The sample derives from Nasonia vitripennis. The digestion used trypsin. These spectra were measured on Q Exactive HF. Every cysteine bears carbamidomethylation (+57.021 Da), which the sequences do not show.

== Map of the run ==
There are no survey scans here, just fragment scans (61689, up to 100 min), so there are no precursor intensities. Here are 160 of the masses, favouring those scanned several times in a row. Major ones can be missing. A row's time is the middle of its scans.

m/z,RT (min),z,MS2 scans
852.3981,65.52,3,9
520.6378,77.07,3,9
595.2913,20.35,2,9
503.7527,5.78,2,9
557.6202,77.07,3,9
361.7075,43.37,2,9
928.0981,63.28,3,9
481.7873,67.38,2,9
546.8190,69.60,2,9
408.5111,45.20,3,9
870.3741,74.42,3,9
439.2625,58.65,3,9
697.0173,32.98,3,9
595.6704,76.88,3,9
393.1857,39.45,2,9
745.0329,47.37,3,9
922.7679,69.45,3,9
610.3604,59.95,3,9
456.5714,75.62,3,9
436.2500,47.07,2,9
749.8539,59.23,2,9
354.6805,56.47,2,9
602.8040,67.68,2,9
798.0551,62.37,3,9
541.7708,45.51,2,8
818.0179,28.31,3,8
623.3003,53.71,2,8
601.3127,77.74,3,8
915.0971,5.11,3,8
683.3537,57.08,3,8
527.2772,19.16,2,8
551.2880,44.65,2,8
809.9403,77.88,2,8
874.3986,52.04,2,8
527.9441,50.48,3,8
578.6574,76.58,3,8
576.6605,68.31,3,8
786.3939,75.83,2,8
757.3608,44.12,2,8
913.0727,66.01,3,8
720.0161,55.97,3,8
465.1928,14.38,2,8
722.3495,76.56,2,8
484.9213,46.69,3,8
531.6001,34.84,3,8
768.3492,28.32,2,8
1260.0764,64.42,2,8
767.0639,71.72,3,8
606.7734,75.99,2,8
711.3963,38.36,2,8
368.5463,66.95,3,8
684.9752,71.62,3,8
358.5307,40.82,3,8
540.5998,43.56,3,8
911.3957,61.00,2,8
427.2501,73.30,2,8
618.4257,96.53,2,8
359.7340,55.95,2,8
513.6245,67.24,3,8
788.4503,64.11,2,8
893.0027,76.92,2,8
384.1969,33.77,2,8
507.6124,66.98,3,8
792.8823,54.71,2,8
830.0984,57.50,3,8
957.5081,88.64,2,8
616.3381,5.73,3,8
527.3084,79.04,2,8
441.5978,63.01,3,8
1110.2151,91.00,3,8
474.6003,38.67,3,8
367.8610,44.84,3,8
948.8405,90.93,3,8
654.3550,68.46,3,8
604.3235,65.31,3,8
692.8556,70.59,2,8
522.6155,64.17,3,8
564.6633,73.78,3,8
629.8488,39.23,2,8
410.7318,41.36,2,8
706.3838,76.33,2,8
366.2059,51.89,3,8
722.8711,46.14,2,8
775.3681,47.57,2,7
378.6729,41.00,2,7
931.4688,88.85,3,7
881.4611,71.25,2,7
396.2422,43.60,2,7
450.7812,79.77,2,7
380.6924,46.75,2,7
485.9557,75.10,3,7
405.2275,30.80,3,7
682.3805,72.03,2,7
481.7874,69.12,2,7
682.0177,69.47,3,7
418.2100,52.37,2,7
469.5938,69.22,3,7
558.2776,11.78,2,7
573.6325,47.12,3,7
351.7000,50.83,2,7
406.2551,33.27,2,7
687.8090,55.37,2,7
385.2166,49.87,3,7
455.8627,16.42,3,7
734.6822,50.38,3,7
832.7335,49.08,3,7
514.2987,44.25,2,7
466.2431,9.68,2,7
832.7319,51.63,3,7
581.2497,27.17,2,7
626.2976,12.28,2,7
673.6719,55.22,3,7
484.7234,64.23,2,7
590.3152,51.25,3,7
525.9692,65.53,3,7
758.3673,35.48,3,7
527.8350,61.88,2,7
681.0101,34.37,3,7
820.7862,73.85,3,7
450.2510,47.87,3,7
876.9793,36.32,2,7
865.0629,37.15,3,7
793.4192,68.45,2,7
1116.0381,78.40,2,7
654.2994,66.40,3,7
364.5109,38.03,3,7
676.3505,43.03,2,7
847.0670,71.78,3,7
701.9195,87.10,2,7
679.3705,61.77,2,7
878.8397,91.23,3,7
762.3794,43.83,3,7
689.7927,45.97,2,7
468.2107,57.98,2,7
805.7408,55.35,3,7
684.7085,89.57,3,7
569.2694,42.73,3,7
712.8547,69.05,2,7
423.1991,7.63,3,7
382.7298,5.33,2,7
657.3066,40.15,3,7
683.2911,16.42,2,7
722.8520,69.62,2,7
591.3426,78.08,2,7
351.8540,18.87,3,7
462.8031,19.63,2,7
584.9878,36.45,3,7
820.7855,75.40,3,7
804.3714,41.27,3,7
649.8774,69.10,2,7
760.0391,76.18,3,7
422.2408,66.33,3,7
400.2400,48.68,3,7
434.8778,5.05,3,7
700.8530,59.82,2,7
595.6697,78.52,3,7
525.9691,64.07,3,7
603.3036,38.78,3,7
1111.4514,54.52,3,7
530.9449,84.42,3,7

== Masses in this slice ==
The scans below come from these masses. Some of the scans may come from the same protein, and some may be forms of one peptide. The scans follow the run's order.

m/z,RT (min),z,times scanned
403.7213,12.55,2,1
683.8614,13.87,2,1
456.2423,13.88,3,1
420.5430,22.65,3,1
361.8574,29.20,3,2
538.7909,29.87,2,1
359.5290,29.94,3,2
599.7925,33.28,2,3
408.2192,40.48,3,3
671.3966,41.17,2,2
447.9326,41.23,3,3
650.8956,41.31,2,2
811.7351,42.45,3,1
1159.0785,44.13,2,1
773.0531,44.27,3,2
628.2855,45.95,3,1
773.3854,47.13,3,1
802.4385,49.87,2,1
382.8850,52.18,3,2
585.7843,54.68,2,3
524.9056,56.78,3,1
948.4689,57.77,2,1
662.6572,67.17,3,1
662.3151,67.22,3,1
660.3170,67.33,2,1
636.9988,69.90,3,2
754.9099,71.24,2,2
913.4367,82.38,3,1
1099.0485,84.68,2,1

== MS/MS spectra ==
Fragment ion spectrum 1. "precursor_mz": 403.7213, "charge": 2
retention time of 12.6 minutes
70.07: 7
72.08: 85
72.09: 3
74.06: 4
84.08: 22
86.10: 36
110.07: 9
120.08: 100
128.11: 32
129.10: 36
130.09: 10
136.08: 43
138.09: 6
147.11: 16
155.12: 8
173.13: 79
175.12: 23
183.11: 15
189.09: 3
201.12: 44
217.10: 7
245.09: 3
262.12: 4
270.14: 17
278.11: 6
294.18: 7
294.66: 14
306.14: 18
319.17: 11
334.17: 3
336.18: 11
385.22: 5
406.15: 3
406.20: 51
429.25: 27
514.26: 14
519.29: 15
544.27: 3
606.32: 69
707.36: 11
Peptide candidates:
* VTSISGSR | near certain
Protein: Chitinase (A0A7M7QHC3)
Peak identities:
72.08,imm V
74.06,imm T
86.10,imm L/I
173.13,a2
175.12,y1
183.11,b2-H2O
189.09,int TS
201.12,b2
270.14,b3-H2O
294.66,y6-H2O++
319.17,y3
406.20,y4
519.29,y5
606.32,y6
707.36,y7

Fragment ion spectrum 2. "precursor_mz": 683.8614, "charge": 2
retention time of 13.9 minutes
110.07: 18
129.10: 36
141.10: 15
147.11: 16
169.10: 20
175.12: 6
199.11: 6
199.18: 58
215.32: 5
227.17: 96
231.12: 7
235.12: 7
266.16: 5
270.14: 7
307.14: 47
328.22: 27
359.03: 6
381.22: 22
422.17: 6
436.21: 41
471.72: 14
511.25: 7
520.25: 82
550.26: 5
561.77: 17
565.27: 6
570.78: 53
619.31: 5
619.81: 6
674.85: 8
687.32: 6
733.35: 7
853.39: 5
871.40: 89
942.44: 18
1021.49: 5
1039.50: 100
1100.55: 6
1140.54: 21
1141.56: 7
Peptide candidates:
* LLTPAPSHKDCK | near certain
Protein: Chitinase (A0A7M7QHC3)
Peak identities:
110.07,imm H
129.10,y1-H2O
141.10,int PA-CO
147.11,y1
169.10,int PA
199.11,int TP
199.18,a2
227.17,b2
266.16,int HK
270.14,int TPA
307.14,y2
328.22,b3
422.17,y3
436.21,y7++
471.72,y8++
511.25,y9-H2O++
520.25,y9++
550.26,y4
561.77,y10-H2O++
565.27,int PSHKD
570.78,y10++
674.85,p-H2O++
687.32,y5
853.39,y7-H2O
871.40,y7
942.44,y8
1021.49,y9-H2O
1039.50,y9
1140.54,y10

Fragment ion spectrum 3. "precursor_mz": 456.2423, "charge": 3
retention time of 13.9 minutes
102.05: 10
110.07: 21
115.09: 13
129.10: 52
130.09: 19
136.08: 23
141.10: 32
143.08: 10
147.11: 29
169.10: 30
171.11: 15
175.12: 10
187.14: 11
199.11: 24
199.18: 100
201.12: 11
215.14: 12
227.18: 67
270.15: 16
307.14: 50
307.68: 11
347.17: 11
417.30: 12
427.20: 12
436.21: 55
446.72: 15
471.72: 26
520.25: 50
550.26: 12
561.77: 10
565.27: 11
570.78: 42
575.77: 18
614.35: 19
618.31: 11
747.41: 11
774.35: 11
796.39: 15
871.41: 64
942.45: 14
The same neutral mass as scan 2, at another charge and at about the same time. Shared peaks include scan 2's y2, y4, y7, y7++, y8, y8++, y9++ and y10++.
Peptide candidates:
* LLTPAPSHKDCK | near certain
Protein: Chitinase (A0A7M7QHC3)
Peak identities:
110.07,imm H
129.10,y1-H2O
130.09,y1-NH3
141.10,int PA-CO
147.11,y1
169.10,int PA
171.11,int TP-CO
187.14,int LT-CO
199.11,int TP
199.18,a2
215.14,int LT
227.18,b2
270.15,int TPA
307.14,y2
347.17,y9+++
427.20,y7-H2O++
436.21,y7++
471.72,y8++
520.25,y9++
550.26,y4
561.77,y10-H2O++
565.27,int PSHKD
570.78,y10++
618.31,y11-H2O++
774.35,y6
871.41,y7
942.45,y8

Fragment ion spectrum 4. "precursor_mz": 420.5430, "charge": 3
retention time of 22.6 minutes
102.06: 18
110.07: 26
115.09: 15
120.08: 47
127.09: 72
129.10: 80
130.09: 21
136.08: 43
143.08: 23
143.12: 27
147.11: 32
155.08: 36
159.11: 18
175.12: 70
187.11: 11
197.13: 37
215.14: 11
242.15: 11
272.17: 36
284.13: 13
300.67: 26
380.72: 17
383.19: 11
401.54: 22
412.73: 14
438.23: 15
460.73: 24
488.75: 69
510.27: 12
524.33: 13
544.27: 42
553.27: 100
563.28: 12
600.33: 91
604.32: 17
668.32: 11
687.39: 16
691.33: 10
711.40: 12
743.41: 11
Peptide candidates:
* GPETDRPNFAR | near certain
Protein: Chitinase (A0A7M7QHC3)
Peak identities:
102.06,imm E
120.08,imm F
127.09,a2
155.08,b2
175.12,y1
284.13,b3
380.72,y6++
401.54,y10+++
438.23,y7++
488.75,y8++
544.27,y9-H2O++
553.27,y9++
604.32,y5

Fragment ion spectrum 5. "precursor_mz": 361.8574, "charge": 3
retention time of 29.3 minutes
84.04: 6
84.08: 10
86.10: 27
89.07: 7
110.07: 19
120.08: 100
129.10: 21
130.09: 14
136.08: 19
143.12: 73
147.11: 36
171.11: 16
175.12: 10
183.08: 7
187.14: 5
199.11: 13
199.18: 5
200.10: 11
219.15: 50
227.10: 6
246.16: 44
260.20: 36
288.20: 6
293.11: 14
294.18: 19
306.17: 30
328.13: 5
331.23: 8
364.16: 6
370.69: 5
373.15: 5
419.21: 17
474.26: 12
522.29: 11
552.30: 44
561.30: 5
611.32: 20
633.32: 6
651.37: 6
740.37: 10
Peptide candidates:
* FVPEHLDAR | near certain
Protein: Chitinase (A0A7M7QHC3)
Peak identities:
84.04,imm E-H2O
86.10,imm L/I
110.07,imm H
120.08,imm F
175.12,y1
199.11,int PE-CO
219.15,a2
227.10,int PE
246.16,y2
306.17,y5++
364.16,int PEH
370.69,y6++
419.21,y7++
474.26,y4
611.32,y5
740.37,y6

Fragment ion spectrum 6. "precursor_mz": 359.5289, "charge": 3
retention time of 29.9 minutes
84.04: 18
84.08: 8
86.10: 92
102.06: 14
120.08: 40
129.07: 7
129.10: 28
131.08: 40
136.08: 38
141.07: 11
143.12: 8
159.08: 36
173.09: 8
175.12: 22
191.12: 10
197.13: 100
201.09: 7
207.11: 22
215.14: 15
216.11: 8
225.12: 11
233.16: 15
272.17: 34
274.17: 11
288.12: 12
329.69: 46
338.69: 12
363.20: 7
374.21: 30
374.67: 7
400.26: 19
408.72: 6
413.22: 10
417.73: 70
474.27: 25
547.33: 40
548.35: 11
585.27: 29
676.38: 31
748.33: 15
Peptide candidates:
* ELSAEFKPR | near certain
Protein: Chitinase (A0A7M7QHC3)
Peak identities:
84.04,imm E-H2O
84.08,imm K-NH3
86.10,imm L/I
102.06,a1
120.08,imm F
131.08,int SA-CO
141.07,int SA-H2O
159.08,int SA
173.09,int AE-CO
175.12,y1
201.09,int AE
215.14,a2
225.12,b2-H2O
272.17,y2
274.17,y4++
288.12,int SAE
329.69,y5-H2O++
338.69,y5++
374.21,y6++
400.26,y3
408.72,y7-H2O++
417.73,y7++
474.27,y8++
547.33,y4
676.38,y5

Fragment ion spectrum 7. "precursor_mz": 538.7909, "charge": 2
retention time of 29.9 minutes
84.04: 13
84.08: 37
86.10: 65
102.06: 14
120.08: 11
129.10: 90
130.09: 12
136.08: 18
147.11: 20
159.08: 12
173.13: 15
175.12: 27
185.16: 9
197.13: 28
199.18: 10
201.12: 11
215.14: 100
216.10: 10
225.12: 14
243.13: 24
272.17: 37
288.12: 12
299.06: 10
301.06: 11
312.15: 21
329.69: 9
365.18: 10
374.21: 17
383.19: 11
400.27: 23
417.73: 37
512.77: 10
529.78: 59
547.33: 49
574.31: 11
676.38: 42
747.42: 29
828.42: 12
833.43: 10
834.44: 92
Same neutral mass as scan 6, in a different charge state and at about the same time. The peaks in common include that scan's y1, y2, y3, y4, y5, y6++ and y7++.
Peptide candidates:
* ELSAEFKPR | near certain
Protein: Chitinase (A0A7M7QHC3)
Peak identities:
84.04,imm E-H2O
84.08,imm K-NH3
86.10,imm L/I
102.06,a1
120.08,imm F
159.08,int SA
173.13,int LS-CO
175.12,y1
201.12,int LS
215.14,a2
225.12,b2-H2O
243.13,b2
272.17,y2
288.12,int SAE
312.15,b3-H2O
329.69,y5-H2O++
374.21,y6++
383.19,b4-H2O
400.27,y3
417.73,y7++
529.78,p-H2O++
547.33,y4
676.38,y5
747.42,y6
834.44,y7

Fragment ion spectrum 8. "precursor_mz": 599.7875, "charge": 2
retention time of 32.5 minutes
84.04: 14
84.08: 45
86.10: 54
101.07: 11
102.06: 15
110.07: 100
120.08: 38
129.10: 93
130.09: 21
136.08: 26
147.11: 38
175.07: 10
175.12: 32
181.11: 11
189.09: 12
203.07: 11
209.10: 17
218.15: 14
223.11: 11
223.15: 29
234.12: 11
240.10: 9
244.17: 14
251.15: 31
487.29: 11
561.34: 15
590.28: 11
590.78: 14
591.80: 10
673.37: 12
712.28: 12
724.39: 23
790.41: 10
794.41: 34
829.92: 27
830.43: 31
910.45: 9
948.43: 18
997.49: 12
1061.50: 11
Peptide candidates:
* HLCDWPTAAK | near certain
Protein: Chitinase (A0A7M7QHC3)
Peak identities:
84.08,imm K-NH3
86.10,imm L/I
110.07,imm H
129.10,y1-H2O
130.09,y1-NH3
147.11,y1
218.15,y2
223.15,a2
251.15,b2
487.29,y5
590.78,p-H2O++
673.37,y6
712.28,b5
948.43,y8
1061.50,y9

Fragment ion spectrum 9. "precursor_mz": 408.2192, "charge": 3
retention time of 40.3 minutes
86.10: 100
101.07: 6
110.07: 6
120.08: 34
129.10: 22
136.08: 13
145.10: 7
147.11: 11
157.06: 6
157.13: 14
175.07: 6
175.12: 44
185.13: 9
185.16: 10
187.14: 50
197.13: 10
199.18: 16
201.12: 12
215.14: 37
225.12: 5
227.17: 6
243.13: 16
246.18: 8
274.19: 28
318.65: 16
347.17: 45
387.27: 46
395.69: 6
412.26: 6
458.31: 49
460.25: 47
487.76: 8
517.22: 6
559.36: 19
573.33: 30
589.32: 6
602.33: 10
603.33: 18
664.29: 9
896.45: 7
Peptide candidates:
* SDKEGFTALVR | near certain
Protein: Chitinase (A0A7M7QHC3)
Peak identities:
86.10,imm L/I
120.08,imm F
157.13,int AL-CO
175.07,a2
175.12,y1
185.13,int AL
274.19,y2
387.27,y3
458.31,y4
517.22,b5
559.36,y5
664.29,b6

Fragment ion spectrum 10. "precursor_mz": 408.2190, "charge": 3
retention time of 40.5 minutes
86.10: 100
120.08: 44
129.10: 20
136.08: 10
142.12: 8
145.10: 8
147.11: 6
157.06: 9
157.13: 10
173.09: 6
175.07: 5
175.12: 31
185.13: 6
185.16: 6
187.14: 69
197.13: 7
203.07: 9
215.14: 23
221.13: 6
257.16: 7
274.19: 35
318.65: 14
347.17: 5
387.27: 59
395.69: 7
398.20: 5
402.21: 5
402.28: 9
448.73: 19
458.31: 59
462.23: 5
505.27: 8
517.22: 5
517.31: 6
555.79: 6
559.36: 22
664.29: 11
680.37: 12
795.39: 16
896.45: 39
Same precursor as scan 9 and at about the same time. Recurring here: scan 9's b5, b6, y1, y2, y3, y4 and y5.
Peptide candidates:
* SDKEGFTALVR | near certain
Protein: Chitinase (A0A7M7QHC3)
Peak identities:
86.10,imm L/I
120.08,imm F
145.10,int TA-CO
157.13,int AL-CO
173.09,int TA
175.07,a2
175.12,y1
185.13,int AL
203.07,b2
257.16,y2-NH3
274.19,y2
387.27,y3
402.21,p-H2O+++
458.31,y4
462.23,int KEGF
517.22,b5
559.36,y5
664.29,b6

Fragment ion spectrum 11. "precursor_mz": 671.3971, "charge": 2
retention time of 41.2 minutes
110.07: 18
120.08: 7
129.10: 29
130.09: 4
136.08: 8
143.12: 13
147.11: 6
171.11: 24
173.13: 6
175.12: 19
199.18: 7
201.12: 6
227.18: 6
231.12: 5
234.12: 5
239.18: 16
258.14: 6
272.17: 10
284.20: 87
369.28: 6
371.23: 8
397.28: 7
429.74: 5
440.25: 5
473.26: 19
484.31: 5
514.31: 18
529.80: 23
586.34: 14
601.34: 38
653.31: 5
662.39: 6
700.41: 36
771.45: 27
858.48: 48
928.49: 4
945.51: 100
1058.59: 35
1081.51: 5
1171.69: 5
Peptide candidates:
* GLLLSSAVSPNKR | near certain
Protein: Chitinase (A0A7M7QHC3)
Peak identities:
143.12,a2
171.11,b2
173.13,int LS-CO
175.12,y1
199.18,int LL-CO
201.12,int LS
227.18,int LL
258.14,int SAV
284.20,b3
369.28,a4
397.28,b4
429.74,y8++
473.26,y9++
484.31,b5
514.31,y4
529.80,y10++
586.34,y11++
601.34,y5
662.39,p-H2O++
700.41,y6
771.45,y7
858.48,y8
928.49,y9-NH3
945.51,y9
1058.59,y10
1171.69,y11

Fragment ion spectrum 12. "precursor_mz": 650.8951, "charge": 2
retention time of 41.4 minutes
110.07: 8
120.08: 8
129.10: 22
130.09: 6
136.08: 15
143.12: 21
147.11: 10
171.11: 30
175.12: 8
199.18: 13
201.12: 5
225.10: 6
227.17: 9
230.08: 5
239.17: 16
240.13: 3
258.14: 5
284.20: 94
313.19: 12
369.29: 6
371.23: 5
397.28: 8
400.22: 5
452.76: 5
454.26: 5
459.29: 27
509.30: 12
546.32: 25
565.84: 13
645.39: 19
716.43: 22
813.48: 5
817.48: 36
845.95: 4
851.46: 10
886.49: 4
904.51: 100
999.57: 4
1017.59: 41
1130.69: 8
Peptide candidates:
* GLLLSTAVSPSKK | near certain
Protein: Chitinase (A0A7M7QHC3)
Peak identities:
129.10,y1-H2O
130.09,y1-NH3
143.12,a2
147.11,y1
171.11,b2
199.18,int LL-CO
201.12,int LS
227.17,int LL
240.13,int AVS-H2O
258.14,int AVS
284.20,b3
313.19,int PSK
369.29,a4
397.28,b4
400.22,int SPSK
452.76,y9++
459.29,y4
509.30,y10++
546.32,y5
565.84,y11++
645.39,y6
716.43,y7
817.48,y8
886.49,y9-H2O
904.51,y9
999.57,y10-H2O
1017.59,y10

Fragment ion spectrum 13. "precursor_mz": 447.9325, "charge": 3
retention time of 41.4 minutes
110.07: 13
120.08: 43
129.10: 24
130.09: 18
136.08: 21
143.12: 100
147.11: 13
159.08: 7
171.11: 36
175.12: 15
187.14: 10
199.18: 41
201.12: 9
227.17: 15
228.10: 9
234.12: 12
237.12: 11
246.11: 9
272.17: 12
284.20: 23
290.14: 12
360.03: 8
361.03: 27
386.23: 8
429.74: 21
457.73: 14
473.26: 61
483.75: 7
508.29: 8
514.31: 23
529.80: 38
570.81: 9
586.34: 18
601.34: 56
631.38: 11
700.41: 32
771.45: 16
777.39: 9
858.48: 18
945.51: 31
The same neutral mass as scan 11, at another charge and at about the same time. Shared peaks include that scan's y6, y7, y8, y8++, y9, y9++, y10++ and y11++.
Peptide candidates:
* GLLLSSAVSPNKR | near certain
Protein: Chitinase (A0A7M7QHC3)
Peak identities:
143.12,a2
159.08,int SA
171.11,b2
175.12,y1
199.18,int LL-CO
201.12,int LS
227.17,int LL
228.10,int SSA-H2O
246.11,int SSA
284.20,b3
386.23,y7++
429.74,y8++
473.26,y9++
514.31,y4
529.80,y10++
586.34,y11++
601.34,y5
700.41,y6
771.45,y7
858.48,y8
945.51,y9

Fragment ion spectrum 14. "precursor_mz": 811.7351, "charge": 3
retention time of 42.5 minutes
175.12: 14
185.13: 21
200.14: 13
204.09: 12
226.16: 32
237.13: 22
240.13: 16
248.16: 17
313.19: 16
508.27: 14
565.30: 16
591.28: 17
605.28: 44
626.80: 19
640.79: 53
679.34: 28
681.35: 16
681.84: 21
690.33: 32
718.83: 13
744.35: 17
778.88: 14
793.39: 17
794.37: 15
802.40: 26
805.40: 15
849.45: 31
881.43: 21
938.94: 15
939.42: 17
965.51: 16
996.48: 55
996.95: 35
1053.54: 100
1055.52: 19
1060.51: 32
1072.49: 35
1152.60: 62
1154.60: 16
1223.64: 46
Peptide candidates:
* LAQKDDGESQHAVGFGINGPYTK as its M+1 isotope | near certain
Protein: Chitinase (A0A7M7QHC3)
Peak identities:
185.13,b2
248.16,y2
313.19,b3
508.27,y4
565.30,y5
605.28,b11++
640.79,b12++
679.34,y6
690.33,b13++
718.83,b14++
805.40,p-H2O+++
849.45,y8
881.43,y17++
938.94,y18++
1053.54,y10
1060.51,y20++
1072.49,b10
1152.60,y11
1223.64,y12

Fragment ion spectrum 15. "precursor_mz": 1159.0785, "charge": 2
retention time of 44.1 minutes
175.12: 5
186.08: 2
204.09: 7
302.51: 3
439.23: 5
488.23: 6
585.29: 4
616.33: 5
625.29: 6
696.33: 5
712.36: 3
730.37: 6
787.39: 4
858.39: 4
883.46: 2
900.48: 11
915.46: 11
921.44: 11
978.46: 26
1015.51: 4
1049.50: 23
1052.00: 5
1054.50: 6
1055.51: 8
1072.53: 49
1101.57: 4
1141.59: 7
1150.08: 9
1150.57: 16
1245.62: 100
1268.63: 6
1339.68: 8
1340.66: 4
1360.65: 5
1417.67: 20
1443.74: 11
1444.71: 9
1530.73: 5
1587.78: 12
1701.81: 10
Peptide candidates:
* LTSADKNGLGDPVAGPGAAGEYTR | near certain
Protein: Chitinase (A0A7M7QHC3)
Peak identities:
175.12,y1
439.23,y3
488.23,b5
585.29,b12++
616.33,b6
625.29,y5
696.33,y6
712.36,b7-H2O
730.37,b7
787.39,b8
883.46,b9-NH3
900.48,b9
915.46,y19++
921.44,y9
978.46,y10
1049.50,y11
1052.00,y22++
1054.50,b11-H2O
1055.51,b11-H2O 13C
1072.53,b11
1150.57,p-NH3++
1245.62,y13
1268.63,b13
1339.68,b14
1360.65,y14
1417.67,y15
1587.78,y17
1701.81,y18

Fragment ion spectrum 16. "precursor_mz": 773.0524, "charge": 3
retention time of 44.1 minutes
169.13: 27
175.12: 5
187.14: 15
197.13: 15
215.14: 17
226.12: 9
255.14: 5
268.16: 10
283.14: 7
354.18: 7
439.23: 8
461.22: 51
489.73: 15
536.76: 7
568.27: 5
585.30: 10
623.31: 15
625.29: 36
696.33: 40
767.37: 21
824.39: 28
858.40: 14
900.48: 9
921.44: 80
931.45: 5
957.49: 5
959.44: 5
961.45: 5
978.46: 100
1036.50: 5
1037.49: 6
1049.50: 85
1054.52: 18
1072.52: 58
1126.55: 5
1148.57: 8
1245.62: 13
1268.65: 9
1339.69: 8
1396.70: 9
The same neutral mass as scan 15, in a different charge state and at about the same time. Recurring here: that scan's y1, y3, y5, y6, y9, y10, y11 and y13.
Peptide candidates:
* LTSADKNGLGDPVAGPGAAGEYTR | near certain
Protein: Chitinase (A0A7M7QHC3)
Peak identities:
175.12,y1
187.14,a2
197.13,b2-H2O
215.14,b2
226.12,int AGP
268.16,int PVA
283.14,int AGPG
354.18,int PGAAG
439.23,y3
461.22,y9++
489.73,y10++
536.76,b11++
568.27,y4
585.30,b12++
623.31,y13++
625.29,y5
696.33,y6
767.37,y7
824.39,y8
900.48,b9
921.44,y9
931.45,b21-NH3++
957.49,b10
978.46,y10
1049.50,y11
1054.52,b11-H2O
1072.52,b11
1148.57,y12
1245.62,y13
1268.65,b13
1339.69,b14
1396.70,b15

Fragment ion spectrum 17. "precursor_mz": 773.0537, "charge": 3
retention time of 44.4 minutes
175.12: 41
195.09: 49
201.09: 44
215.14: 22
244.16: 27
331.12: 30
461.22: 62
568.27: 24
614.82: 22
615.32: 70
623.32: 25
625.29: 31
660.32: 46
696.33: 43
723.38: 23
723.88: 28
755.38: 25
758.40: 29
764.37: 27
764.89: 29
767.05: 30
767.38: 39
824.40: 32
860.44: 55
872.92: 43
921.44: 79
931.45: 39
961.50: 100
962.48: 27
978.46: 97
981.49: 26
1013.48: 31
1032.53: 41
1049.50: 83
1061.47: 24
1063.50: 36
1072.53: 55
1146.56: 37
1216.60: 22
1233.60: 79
The same neutral mass as scan 15, in a different charge state and at about the same time. The peaks in common include scan 15's b11, y1, y5, y6, y9, y10 and y11.
Peptide candidates:
* LTSADKNGLGDPVAGPGAAGEYTR | very likely
Protein: Chitinase (A0A7M7QHC3)
Peak identities:
175.12,y1
215.14,b2
461.22,y9++
568.27,y4
623.32,y13++
625.29,y5
696.33,y6
767.05,p-H2O+++
767.38,y7
824.40,y8
921.44,y9
931.45,b21-NH3++
978.46,y10
1049.50,y11
1063.50,b23-NH3++
1072.53,b11

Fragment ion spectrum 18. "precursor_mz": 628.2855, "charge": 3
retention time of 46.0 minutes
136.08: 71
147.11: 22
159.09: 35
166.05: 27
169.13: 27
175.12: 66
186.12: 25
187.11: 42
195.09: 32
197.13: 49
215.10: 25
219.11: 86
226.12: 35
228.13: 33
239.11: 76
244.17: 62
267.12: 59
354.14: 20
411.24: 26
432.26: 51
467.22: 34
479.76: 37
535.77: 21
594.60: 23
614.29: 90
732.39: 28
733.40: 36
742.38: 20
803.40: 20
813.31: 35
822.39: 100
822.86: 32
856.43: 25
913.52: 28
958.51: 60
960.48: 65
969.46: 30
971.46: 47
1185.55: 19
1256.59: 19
Peptide candidates:
* THDSWADVDNKFYER | near certain
Protein: Chitinase (A0A7M7QHC3)
Peak identities:
136.08,imm Y
159.09,imm W
175.12,y1
239.11,b2
354.14,b3
467.22,y3
535.77,y8++
594.60,y14+++
614.29,y4
742.38,y5
813.31,b7
822.86,y13++
856.43,y6
971.46,y7
1185.55,y9
1256.59,y10

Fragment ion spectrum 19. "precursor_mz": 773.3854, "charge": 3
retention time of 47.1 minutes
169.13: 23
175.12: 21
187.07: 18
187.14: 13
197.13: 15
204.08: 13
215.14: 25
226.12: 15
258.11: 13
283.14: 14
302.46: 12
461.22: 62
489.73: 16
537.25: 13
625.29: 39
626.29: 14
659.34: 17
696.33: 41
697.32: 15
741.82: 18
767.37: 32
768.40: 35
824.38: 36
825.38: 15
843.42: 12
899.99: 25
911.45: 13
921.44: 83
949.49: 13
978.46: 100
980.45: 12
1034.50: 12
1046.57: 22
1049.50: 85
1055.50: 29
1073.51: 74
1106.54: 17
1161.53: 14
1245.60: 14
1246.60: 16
Compared with scan 15, the neutral mass is about 0.99 Da heavier. Shared peaks include that scan's y1, y5, y6, y9, y10, y11 and y13. Shifted by that mass: scan 15's b11 to 1073.51.
Peptide candidates:
* LTSADKN[+0.9840]GLGDPVAGPGAAGEYTR | likely
Protein: Chitinase (A0A7M7QHC3), if the peptide is right
Peak identities:
175.12,y1
187.07,int AD
187.14,a2
197.13,b2-H2O
215.14,b2
226.12,int AGP
258.11,int AGE
283.14,int AGPG
461.22,y9++
489.73,y10++
537.25,b11++
625.29,y5
696.33,y6
767.37,y7
824.38,y8
921.44,y9
978.46,y10
1049.50,y11
1055.50,b11-H2O
1073.51,b11
1245.60,y13
1246.60,y13 13C

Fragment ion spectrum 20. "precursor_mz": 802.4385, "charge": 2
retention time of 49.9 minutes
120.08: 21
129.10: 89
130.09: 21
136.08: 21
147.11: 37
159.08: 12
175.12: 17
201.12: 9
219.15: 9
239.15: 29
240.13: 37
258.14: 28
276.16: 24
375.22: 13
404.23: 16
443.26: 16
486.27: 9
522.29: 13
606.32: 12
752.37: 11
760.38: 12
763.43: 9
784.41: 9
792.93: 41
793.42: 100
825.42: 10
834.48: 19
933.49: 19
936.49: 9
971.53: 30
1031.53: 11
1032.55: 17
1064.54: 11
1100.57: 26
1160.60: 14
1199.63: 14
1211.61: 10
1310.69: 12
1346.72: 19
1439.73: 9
Peptide candidates:
* QKFVEHALQFVEK as its M+1 isotope | near certain
Protein: Chitinase (A0A7M7QHC3)
Peak identities:
120.08,imm F
129.10,y1-H2O
130.09,y1-NH3
147.11,y1
239.15,b2-H2O
240.13,b2-NH3
258.14,y2-H2O
276.16,y2
375.22,y3
404.23,b3
486.27,y8++
522.29,y4
606.32,b10-NH3++
752.37,b6-NH3
763.43,y6
792.93,p-H2O++
793.42,p-NH3++
834.48,y7
936.49,b8-NH3
971.53,y8
1064.54,b9-NH3
1100.57,y9
1199.63,y10
1211.61,b10-NH3
1310.69,b11-NH3
1346.72,y11
1439.73,b12-NH3

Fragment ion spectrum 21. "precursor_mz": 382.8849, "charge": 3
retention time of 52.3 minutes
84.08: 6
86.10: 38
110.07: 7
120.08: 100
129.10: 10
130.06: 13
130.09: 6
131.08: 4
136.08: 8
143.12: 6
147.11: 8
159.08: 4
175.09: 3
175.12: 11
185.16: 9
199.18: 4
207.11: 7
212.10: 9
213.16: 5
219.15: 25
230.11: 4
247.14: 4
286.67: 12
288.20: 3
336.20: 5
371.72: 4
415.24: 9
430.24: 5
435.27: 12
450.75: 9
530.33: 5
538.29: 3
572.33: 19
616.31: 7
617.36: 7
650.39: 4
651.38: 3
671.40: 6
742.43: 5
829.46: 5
Peptide candidates:
* FVASAVHFLR | near certain
Protein: Chitinase (A0A7M7QHC3)
Peak identities:
86.10,imm L/I
110.07,imm H
120.08,imm F
131.08,int AS-CO
159.08,int AS
175.12,y1
212.10,int ASA-H2O
219.15,a2
230.11,int ASA
247.14,b2
286.67,y4++
288.20,y2
336.20,y5++
371.72,y6++
415.24,y7++
435.27,y3
450.75,y8++
572.33,y4
671.40,y5
742.43,y6
829.46,y7

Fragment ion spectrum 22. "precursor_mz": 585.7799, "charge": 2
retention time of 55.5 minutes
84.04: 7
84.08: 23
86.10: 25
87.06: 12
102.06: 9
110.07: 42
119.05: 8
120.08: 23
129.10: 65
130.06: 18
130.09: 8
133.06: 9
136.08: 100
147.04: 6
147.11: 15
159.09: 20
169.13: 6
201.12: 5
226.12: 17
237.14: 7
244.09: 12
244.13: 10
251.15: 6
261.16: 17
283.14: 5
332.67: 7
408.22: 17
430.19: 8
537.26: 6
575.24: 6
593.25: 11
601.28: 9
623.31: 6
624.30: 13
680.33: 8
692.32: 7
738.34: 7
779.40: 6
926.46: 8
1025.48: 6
Peptide candidates:
* DQFVSFDSPK as its M+1 isotope | very likely
Protein: Chitinase (A0A7M7QHC3)
Peak identities:
84.04,imm Q-NH3
84.08,imm K-NH3
120.08,imm F
129.10,y1-H2O
130.09,y1-NH3
147.11,y1
244.09,b2
680.33,y6
779.40,y7
926.46,y8

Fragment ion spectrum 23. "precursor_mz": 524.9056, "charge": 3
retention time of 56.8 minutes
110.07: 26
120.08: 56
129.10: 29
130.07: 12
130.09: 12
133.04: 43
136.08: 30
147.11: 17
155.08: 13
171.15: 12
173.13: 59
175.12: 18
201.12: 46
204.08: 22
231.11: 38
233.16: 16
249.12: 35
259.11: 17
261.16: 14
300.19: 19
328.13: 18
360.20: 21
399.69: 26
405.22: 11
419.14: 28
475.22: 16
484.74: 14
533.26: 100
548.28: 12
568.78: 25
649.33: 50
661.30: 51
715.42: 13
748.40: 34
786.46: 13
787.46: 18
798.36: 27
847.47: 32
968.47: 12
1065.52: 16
Peptide candidates:
* EFCAPGLHWDANR | near certain
Protein: Chitinase (A0A7M7QHC3)
Peak identities:
110.07,imm H
120.08,imm F
133.04,imm C(cam)
155.08,int PG
175.12,y1
249.12,a2
259.11,b2-H2O
360.20,y3
399.69,y6++
405.22,int PGLH
419.14,b3-H2O
475.22,y4
484.74,y8++
533.26,y9++
568.78,y10++
661.30,y5
798.36,y6
968.47,y8
1065.52,y9

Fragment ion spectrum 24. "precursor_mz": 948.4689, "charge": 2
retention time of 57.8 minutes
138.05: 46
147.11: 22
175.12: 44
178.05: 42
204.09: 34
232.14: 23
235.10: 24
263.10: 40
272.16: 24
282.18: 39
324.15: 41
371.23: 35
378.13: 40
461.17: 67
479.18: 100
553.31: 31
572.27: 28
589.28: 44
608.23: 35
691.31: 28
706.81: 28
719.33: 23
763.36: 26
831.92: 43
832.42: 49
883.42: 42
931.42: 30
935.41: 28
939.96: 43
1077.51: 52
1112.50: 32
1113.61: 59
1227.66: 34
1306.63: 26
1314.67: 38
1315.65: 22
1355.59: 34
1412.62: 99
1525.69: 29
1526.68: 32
Peptide candidates:
* VSLALGGWNDSAGDKYSR | very likely
Protein: Chitinase (A0A7M7QHC3)
Peak identities:
175.12,y1
272.16,int SLA
282.18,b3-H2O
371.23,b4
553.31,y4
706.81,y13++
763.36,y14++
883.42,y8
939.96,p-NH3++
1112.50,y10
1355.59,y12
1412.62,y13
1525.69,y14
1526.68,y14 13C

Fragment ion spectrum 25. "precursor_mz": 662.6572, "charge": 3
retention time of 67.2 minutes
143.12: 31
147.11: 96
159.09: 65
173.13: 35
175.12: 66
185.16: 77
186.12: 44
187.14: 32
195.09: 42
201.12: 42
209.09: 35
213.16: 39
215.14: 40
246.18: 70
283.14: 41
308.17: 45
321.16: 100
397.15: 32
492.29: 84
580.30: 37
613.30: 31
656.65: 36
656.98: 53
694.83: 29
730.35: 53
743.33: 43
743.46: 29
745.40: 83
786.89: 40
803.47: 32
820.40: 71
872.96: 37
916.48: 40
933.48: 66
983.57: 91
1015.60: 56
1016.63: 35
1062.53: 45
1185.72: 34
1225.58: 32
Peptide candidates:
* QPGMLAYYEICDRIEK | very likely
Protein: Chitinase (A0A7M7QHC3)
Peak identities:
147.11,y1
209.09,b2-NH3
283.14,b3
397.15,b4-NH3
580.30,b6-H2O
613.30,y9++
656.65,p-H2O+++
656.98,p-NH3+++
694.83,y10++
730.35,y11++
786.89,y12++
820.40,y6
933.48,y7
1062.53,y8
1225.58,y9

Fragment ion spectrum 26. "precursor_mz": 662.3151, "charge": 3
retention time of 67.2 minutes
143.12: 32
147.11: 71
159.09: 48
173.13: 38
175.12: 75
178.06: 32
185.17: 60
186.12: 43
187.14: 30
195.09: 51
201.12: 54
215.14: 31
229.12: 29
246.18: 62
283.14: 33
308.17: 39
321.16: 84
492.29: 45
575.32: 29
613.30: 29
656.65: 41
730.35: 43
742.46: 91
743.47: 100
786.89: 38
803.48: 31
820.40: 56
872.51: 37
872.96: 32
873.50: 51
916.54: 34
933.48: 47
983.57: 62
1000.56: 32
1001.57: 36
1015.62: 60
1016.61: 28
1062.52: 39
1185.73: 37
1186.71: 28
Relative to scan 25, the neutral mass is about 1.03 Da lighter. The peaks in common include scan 25's y1, y6, y7, y8, y9++, y11++ and y12++.
Peptide candidates:
* [-17.0265]-QPGM[+15.9949]LAYYEICDRIEK | very likely
Protein: Chitinase (A0A7M7QHC3)
Peak identities:
147.11,y1
613.30,y9++
730.35,y11++
786.89,y12++
820.40,y6
933.48,y7
1062.52,y8

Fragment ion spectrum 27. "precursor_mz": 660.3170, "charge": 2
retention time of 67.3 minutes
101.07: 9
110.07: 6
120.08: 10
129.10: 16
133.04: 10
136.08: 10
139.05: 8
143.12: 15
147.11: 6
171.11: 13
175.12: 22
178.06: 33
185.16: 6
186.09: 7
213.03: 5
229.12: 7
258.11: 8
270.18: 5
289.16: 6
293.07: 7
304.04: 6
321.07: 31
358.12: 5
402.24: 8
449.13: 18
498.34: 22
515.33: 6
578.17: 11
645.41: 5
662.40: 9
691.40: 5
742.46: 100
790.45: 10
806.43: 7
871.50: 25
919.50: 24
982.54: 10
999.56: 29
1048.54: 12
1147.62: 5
Peptide candidates:
* CCQEPFPLLR | near certain
Protein: Chitinase (A0A7M7QHC3)
Peak identities:
101.07,imm Q
120.08,imm F
133.04,a1
175.12,y1
258.11,int QE
293.07,a2
321.07,b2
449.13,b3
498.34,y4
578.17,b4
645.41,y5
742.46,y6
871.50,y7
982.54,y8-NH3
999.56,y8

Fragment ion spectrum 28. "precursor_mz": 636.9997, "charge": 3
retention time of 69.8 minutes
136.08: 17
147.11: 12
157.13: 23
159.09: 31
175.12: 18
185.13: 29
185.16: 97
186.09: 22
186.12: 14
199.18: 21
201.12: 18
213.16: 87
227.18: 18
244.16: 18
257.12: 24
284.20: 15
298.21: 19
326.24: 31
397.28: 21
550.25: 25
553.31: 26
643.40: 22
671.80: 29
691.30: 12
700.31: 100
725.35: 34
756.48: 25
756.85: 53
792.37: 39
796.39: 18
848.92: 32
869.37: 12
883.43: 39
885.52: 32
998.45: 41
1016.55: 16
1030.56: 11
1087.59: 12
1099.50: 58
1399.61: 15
Peptide candidates:
* VLLALGGWTDSAGDKYSR | near certain
Protein: Chitinase (A0A7M7QHC3)
Peak identities:
136.08,imm Y
157.13,int LA-CO
159.09,imm W
175.12,y1
185.13,int LA
185.16,a2
199.18,int LL-CO
213.16,b2
227.18,int LL
298.21,int LLA
326.24,b3
397.28,b4
550.25,y10++
553.31,y4
671.80,y12++
700.31,y13++
725.35,y6
756.85,y14++
792.37,y15++
796.39,y7
848.92,y16++
883.43,y8
998.45,y9
1099.50,y10
1399.61,y13
Likely also present: ANAMEIIQNIR [z=2] - b2 186.09, b3 257.12, y6 756.48, y8 1016.55, y9 1087.59

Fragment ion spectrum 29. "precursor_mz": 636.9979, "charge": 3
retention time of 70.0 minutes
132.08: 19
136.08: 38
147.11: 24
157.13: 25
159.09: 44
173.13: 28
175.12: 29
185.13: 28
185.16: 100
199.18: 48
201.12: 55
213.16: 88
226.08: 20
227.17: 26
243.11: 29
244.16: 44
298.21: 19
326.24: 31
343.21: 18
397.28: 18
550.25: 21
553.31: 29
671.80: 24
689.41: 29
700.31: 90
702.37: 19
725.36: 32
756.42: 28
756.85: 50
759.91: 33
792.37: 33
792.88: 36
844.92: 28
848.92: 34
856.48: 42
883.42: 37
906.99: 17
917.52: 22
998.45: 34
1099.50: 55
Same precursor as scan 28 and at about the same time. Shared peaks include that scan's y8, y9, y10, y12++, y13++, y14++, y15++ and y16++.
Peptide candidates:
* VLLALGGWTDSAGDKYSR | near certain
Protein: Chitinase (A0A7M7QHC3)
Peak identities:
136.08,imm Y
157.13,int LA-CO
159.09,imm W
175.12,y1
185.13,int LA
185.16,a2
199.18,int LL-CO
213.16,b2
227.17,int LL
298.21,int LLA
326.24,b3
397.28,b4
553.31,y4
671.80,y12++
700.31,y13++
725.36,y6
756.85,y14++
792.37,y15++
792.88,y15++ 13C
848.92,y16++
883.42,y8
998.45,y9
1099.50,y10

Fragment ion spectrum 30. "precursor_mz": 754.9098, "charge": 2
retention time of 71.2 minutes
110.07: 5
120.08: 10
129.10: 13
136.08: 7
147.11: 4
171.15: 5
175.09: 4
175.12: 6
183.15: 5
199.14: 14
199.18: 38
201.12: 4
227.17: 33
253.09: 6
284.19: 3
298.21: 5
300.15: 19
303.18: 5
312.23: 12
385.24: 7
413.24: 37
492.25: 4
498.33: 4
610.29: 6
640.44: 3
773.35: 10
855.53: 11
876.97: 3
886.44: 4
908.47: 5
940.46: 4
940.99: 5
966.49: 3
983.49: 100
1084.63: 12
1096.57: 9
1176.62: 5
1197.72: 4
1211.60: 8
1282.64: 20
Peptide candidates:
* IIADIPIYGQSYR | near certain
Protein: Chitinase (A0A7M7QHC3)
Peak identities:
136.08,imm Y
175.12,y1
199.18,a2
227.17,b2
298.21,b3
300.15,int IAD
385.24,a4
413.24,b4
492.25,y8++
610.29,y5
773.35,y6
886.44,y7
983.49,y8
1096.57,y9
1211.60,y10
1282.64,y11
Likely also present: VVIITQGASPVLLAK [z=2] - y1 147.11, b2 199.14, b3 312.23, y6 640.44, y9 855.53, y11 1084.63, y12 1197.72

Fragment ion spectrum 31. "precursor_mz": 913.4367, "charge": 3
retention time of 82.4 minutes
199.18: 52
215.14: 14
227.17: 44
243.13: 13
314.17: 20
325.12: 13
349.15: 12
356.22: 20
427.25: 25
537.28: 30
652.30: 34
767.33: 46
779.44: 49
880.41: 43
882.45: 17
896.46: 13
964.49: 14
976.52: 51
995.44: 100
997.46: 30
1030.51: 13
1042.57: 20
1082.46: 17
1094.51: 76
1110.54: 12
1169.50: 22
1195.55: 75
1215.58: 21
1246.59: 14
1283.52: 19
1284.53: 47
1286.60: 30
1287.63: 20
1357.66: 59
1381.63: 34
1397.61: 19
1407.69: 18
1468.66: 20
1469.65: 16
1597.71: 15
Peptide candidates:
* GQYILNHGFGGAAAWTVDLDDFTNR | near certain
Protein: Chitinase (A0A7M7QHC3)
Peak identities:
199.18,int IL-CO
227.17,int IL
349.15,b3
537.28,y4
652.30,y5
767.33,y6
880.41,y7
995.44,y8
1030.51,b9
1094.51,y9
1195.55,y10
1215.58,b12
1357.66,b14
1381.63,y11

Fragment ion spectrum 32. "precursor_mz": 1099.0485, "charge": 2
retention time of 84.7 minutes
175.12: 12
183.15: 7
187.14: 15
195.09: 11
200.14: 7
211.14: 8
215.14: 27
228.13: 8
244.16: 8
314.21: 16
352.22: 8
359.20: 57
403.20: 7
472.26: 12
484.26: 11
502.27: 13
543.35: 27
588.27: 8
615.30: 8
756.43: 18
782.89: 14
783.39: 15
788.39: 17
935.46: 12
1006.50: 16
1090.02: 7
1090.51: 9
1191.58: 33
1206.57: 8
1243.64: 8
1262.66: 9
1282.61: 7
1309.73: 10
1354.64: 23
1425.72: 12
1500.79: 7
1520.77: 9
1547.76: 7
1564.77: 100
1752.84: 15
Peptide candidates:
* TLVMGMPLYGQAFSLNDPSR | near certain
Protein: Chitinase (A0A7M7QHC3)
Peak identities:
175.12,y1
183.15,int PL-CO
187.14,a2
200.14,int LN-CO
211.14,int PL
215.14,b2
228.13,int LN
314.21,b3
359.20,y3
484.26,b5-H2O
502.27,b5
588.27,y5
615.30,b6-H2O
782.89,y14++
783.39,y14++ 13C
788.39,y7
935.46,y8
1006.50,b9
1191.58,b11
1354.64,y12
1547.76,y14-NH3
1564.77,y14
1752.84,y16

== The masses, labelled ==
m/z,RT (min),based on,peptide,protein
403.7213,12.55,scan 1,VTSISGSR,Chitinase (A0A7M7QHC3)
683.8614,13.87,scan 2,LLTPAPSHKDCK,Chitinase (A0A7M7QHC3)
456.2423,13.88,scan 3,LLTPAPSHKDCK,Chitinase (A0A7M7QHC3)
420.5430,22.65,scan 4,GPETDRPNFAR,Chitinase (A0A7M7QHC3)
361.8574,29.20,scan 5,FVPEHLDAR,Chitinase (A0A7M7QHC3)
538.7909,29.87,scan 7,ELSAEFKPR,Chitinase (A0A7M7QHC3)
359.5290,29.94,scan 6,ELSAEFKPR,Chitinase (A0A7M7QHC3)
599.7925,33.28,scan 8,HLCDWPTAAK,Chitinase (A0A7M7QHC3)
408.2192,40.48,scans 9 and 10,SDKEGFTALVR,Chitinase (A0A7M7QHC3)
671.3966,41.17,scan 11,GLLLSSAVSPNKR,Chitinase (A0A7M7QHC3)
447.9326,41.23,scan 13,GLLLSSAVSPNKR,Chitinase (A0A7M7QHC3)
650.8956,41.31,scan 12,GLLLSTAVSPSKK,Chitinase (A0A7M7QHC3)
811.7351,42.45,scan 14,LAQKDDGESQHAVGFGINGPYTK as its M+1 isotope,Chitinase (A0A7M7QHC3)
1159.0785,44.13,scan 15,LTSADKNGLGDPVAGPGAAGEYTR,Chitinase (A0A7M7QHC3)
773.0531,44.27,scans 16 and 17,LTSADKNGLGDPVAGPGAAGEYTR,Chitinase (A0A7M7QHC3)
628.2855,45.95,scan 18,THDSWADVDNKFYER,Chitinase (A0A7M7QHC3)
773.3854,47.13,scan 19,LTSADKN[+0.9840]GLGDPVAGPGAAGEYTR (uncertain),"Chitinase (A0A7M7QHC3), if the peptide is right"
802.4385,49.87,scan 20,QKFVEHALQFVEK as its M+1 isotope,Chitinase (A0A7M7QHC3)
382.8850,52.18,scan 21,FVASAVHFLR,Chitinase (A0A7M7QHC3)
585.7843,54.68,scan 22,DQFVSFDSPK as its M+1 isotope,Chitinase (A0A7M7QHC3)
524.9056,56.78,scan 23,EFCAPGLHWDANR,Chitinase (A0A7M7QHC3)
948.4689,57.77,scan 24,VSLALGGWNDSAGDKYSR,Chitinase (A0A7M7QHC3)
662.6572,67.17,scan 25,QPGMLAYYEICDRIEK,Chitinase (A0A7M7QHC3)
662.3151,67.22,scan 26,[-17.0265]-QPGM[+15.9949]LAYYEICDRIEK,Chitinase (A0A7M7QHC3)
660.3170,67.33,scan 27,CCQEPFPLLR,Chitinase (A0A7M7QHC3)
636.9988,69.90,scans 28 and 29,VLLALGGWTDSAGDKYSR,Chitinase (A0A7M7QHC3)
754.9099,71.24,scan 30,IIADIPIYGQSYR,Chitinase (A0A7M7QHC3)
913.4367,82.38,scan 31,GQYILNHGFGGAAAWTVDLDDFTNR,Chitinase (A0A7M7QHC3)
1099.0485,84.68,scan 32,TLVMGMPLYGQAFSLNDPSR,Chitinase (A0A7M7QHC3)

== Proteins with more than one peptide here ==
- Scans 1, 2, 3, 4, 5, 6, 7, 8, 9, 10, 11, 12, 13, 14, 15, 16, 17, 18, 20, 21, 22, 23, 24, 25, 26, 27, 28, 29, 30, 31 and 32: 23 peptides of Chitinase (A0A7M7QHC3). These scans cover residues 10-32, 232-240, 276-301, 312-321, 345-355, 451-503, 518-527, 533-567, 576-587, 737-759, 1055-1072, 1081-1093, 1139-1151, 1219-1238, 1441-1455 and 1530-1562 of its 2321 residues. Scan 19 may belong here too.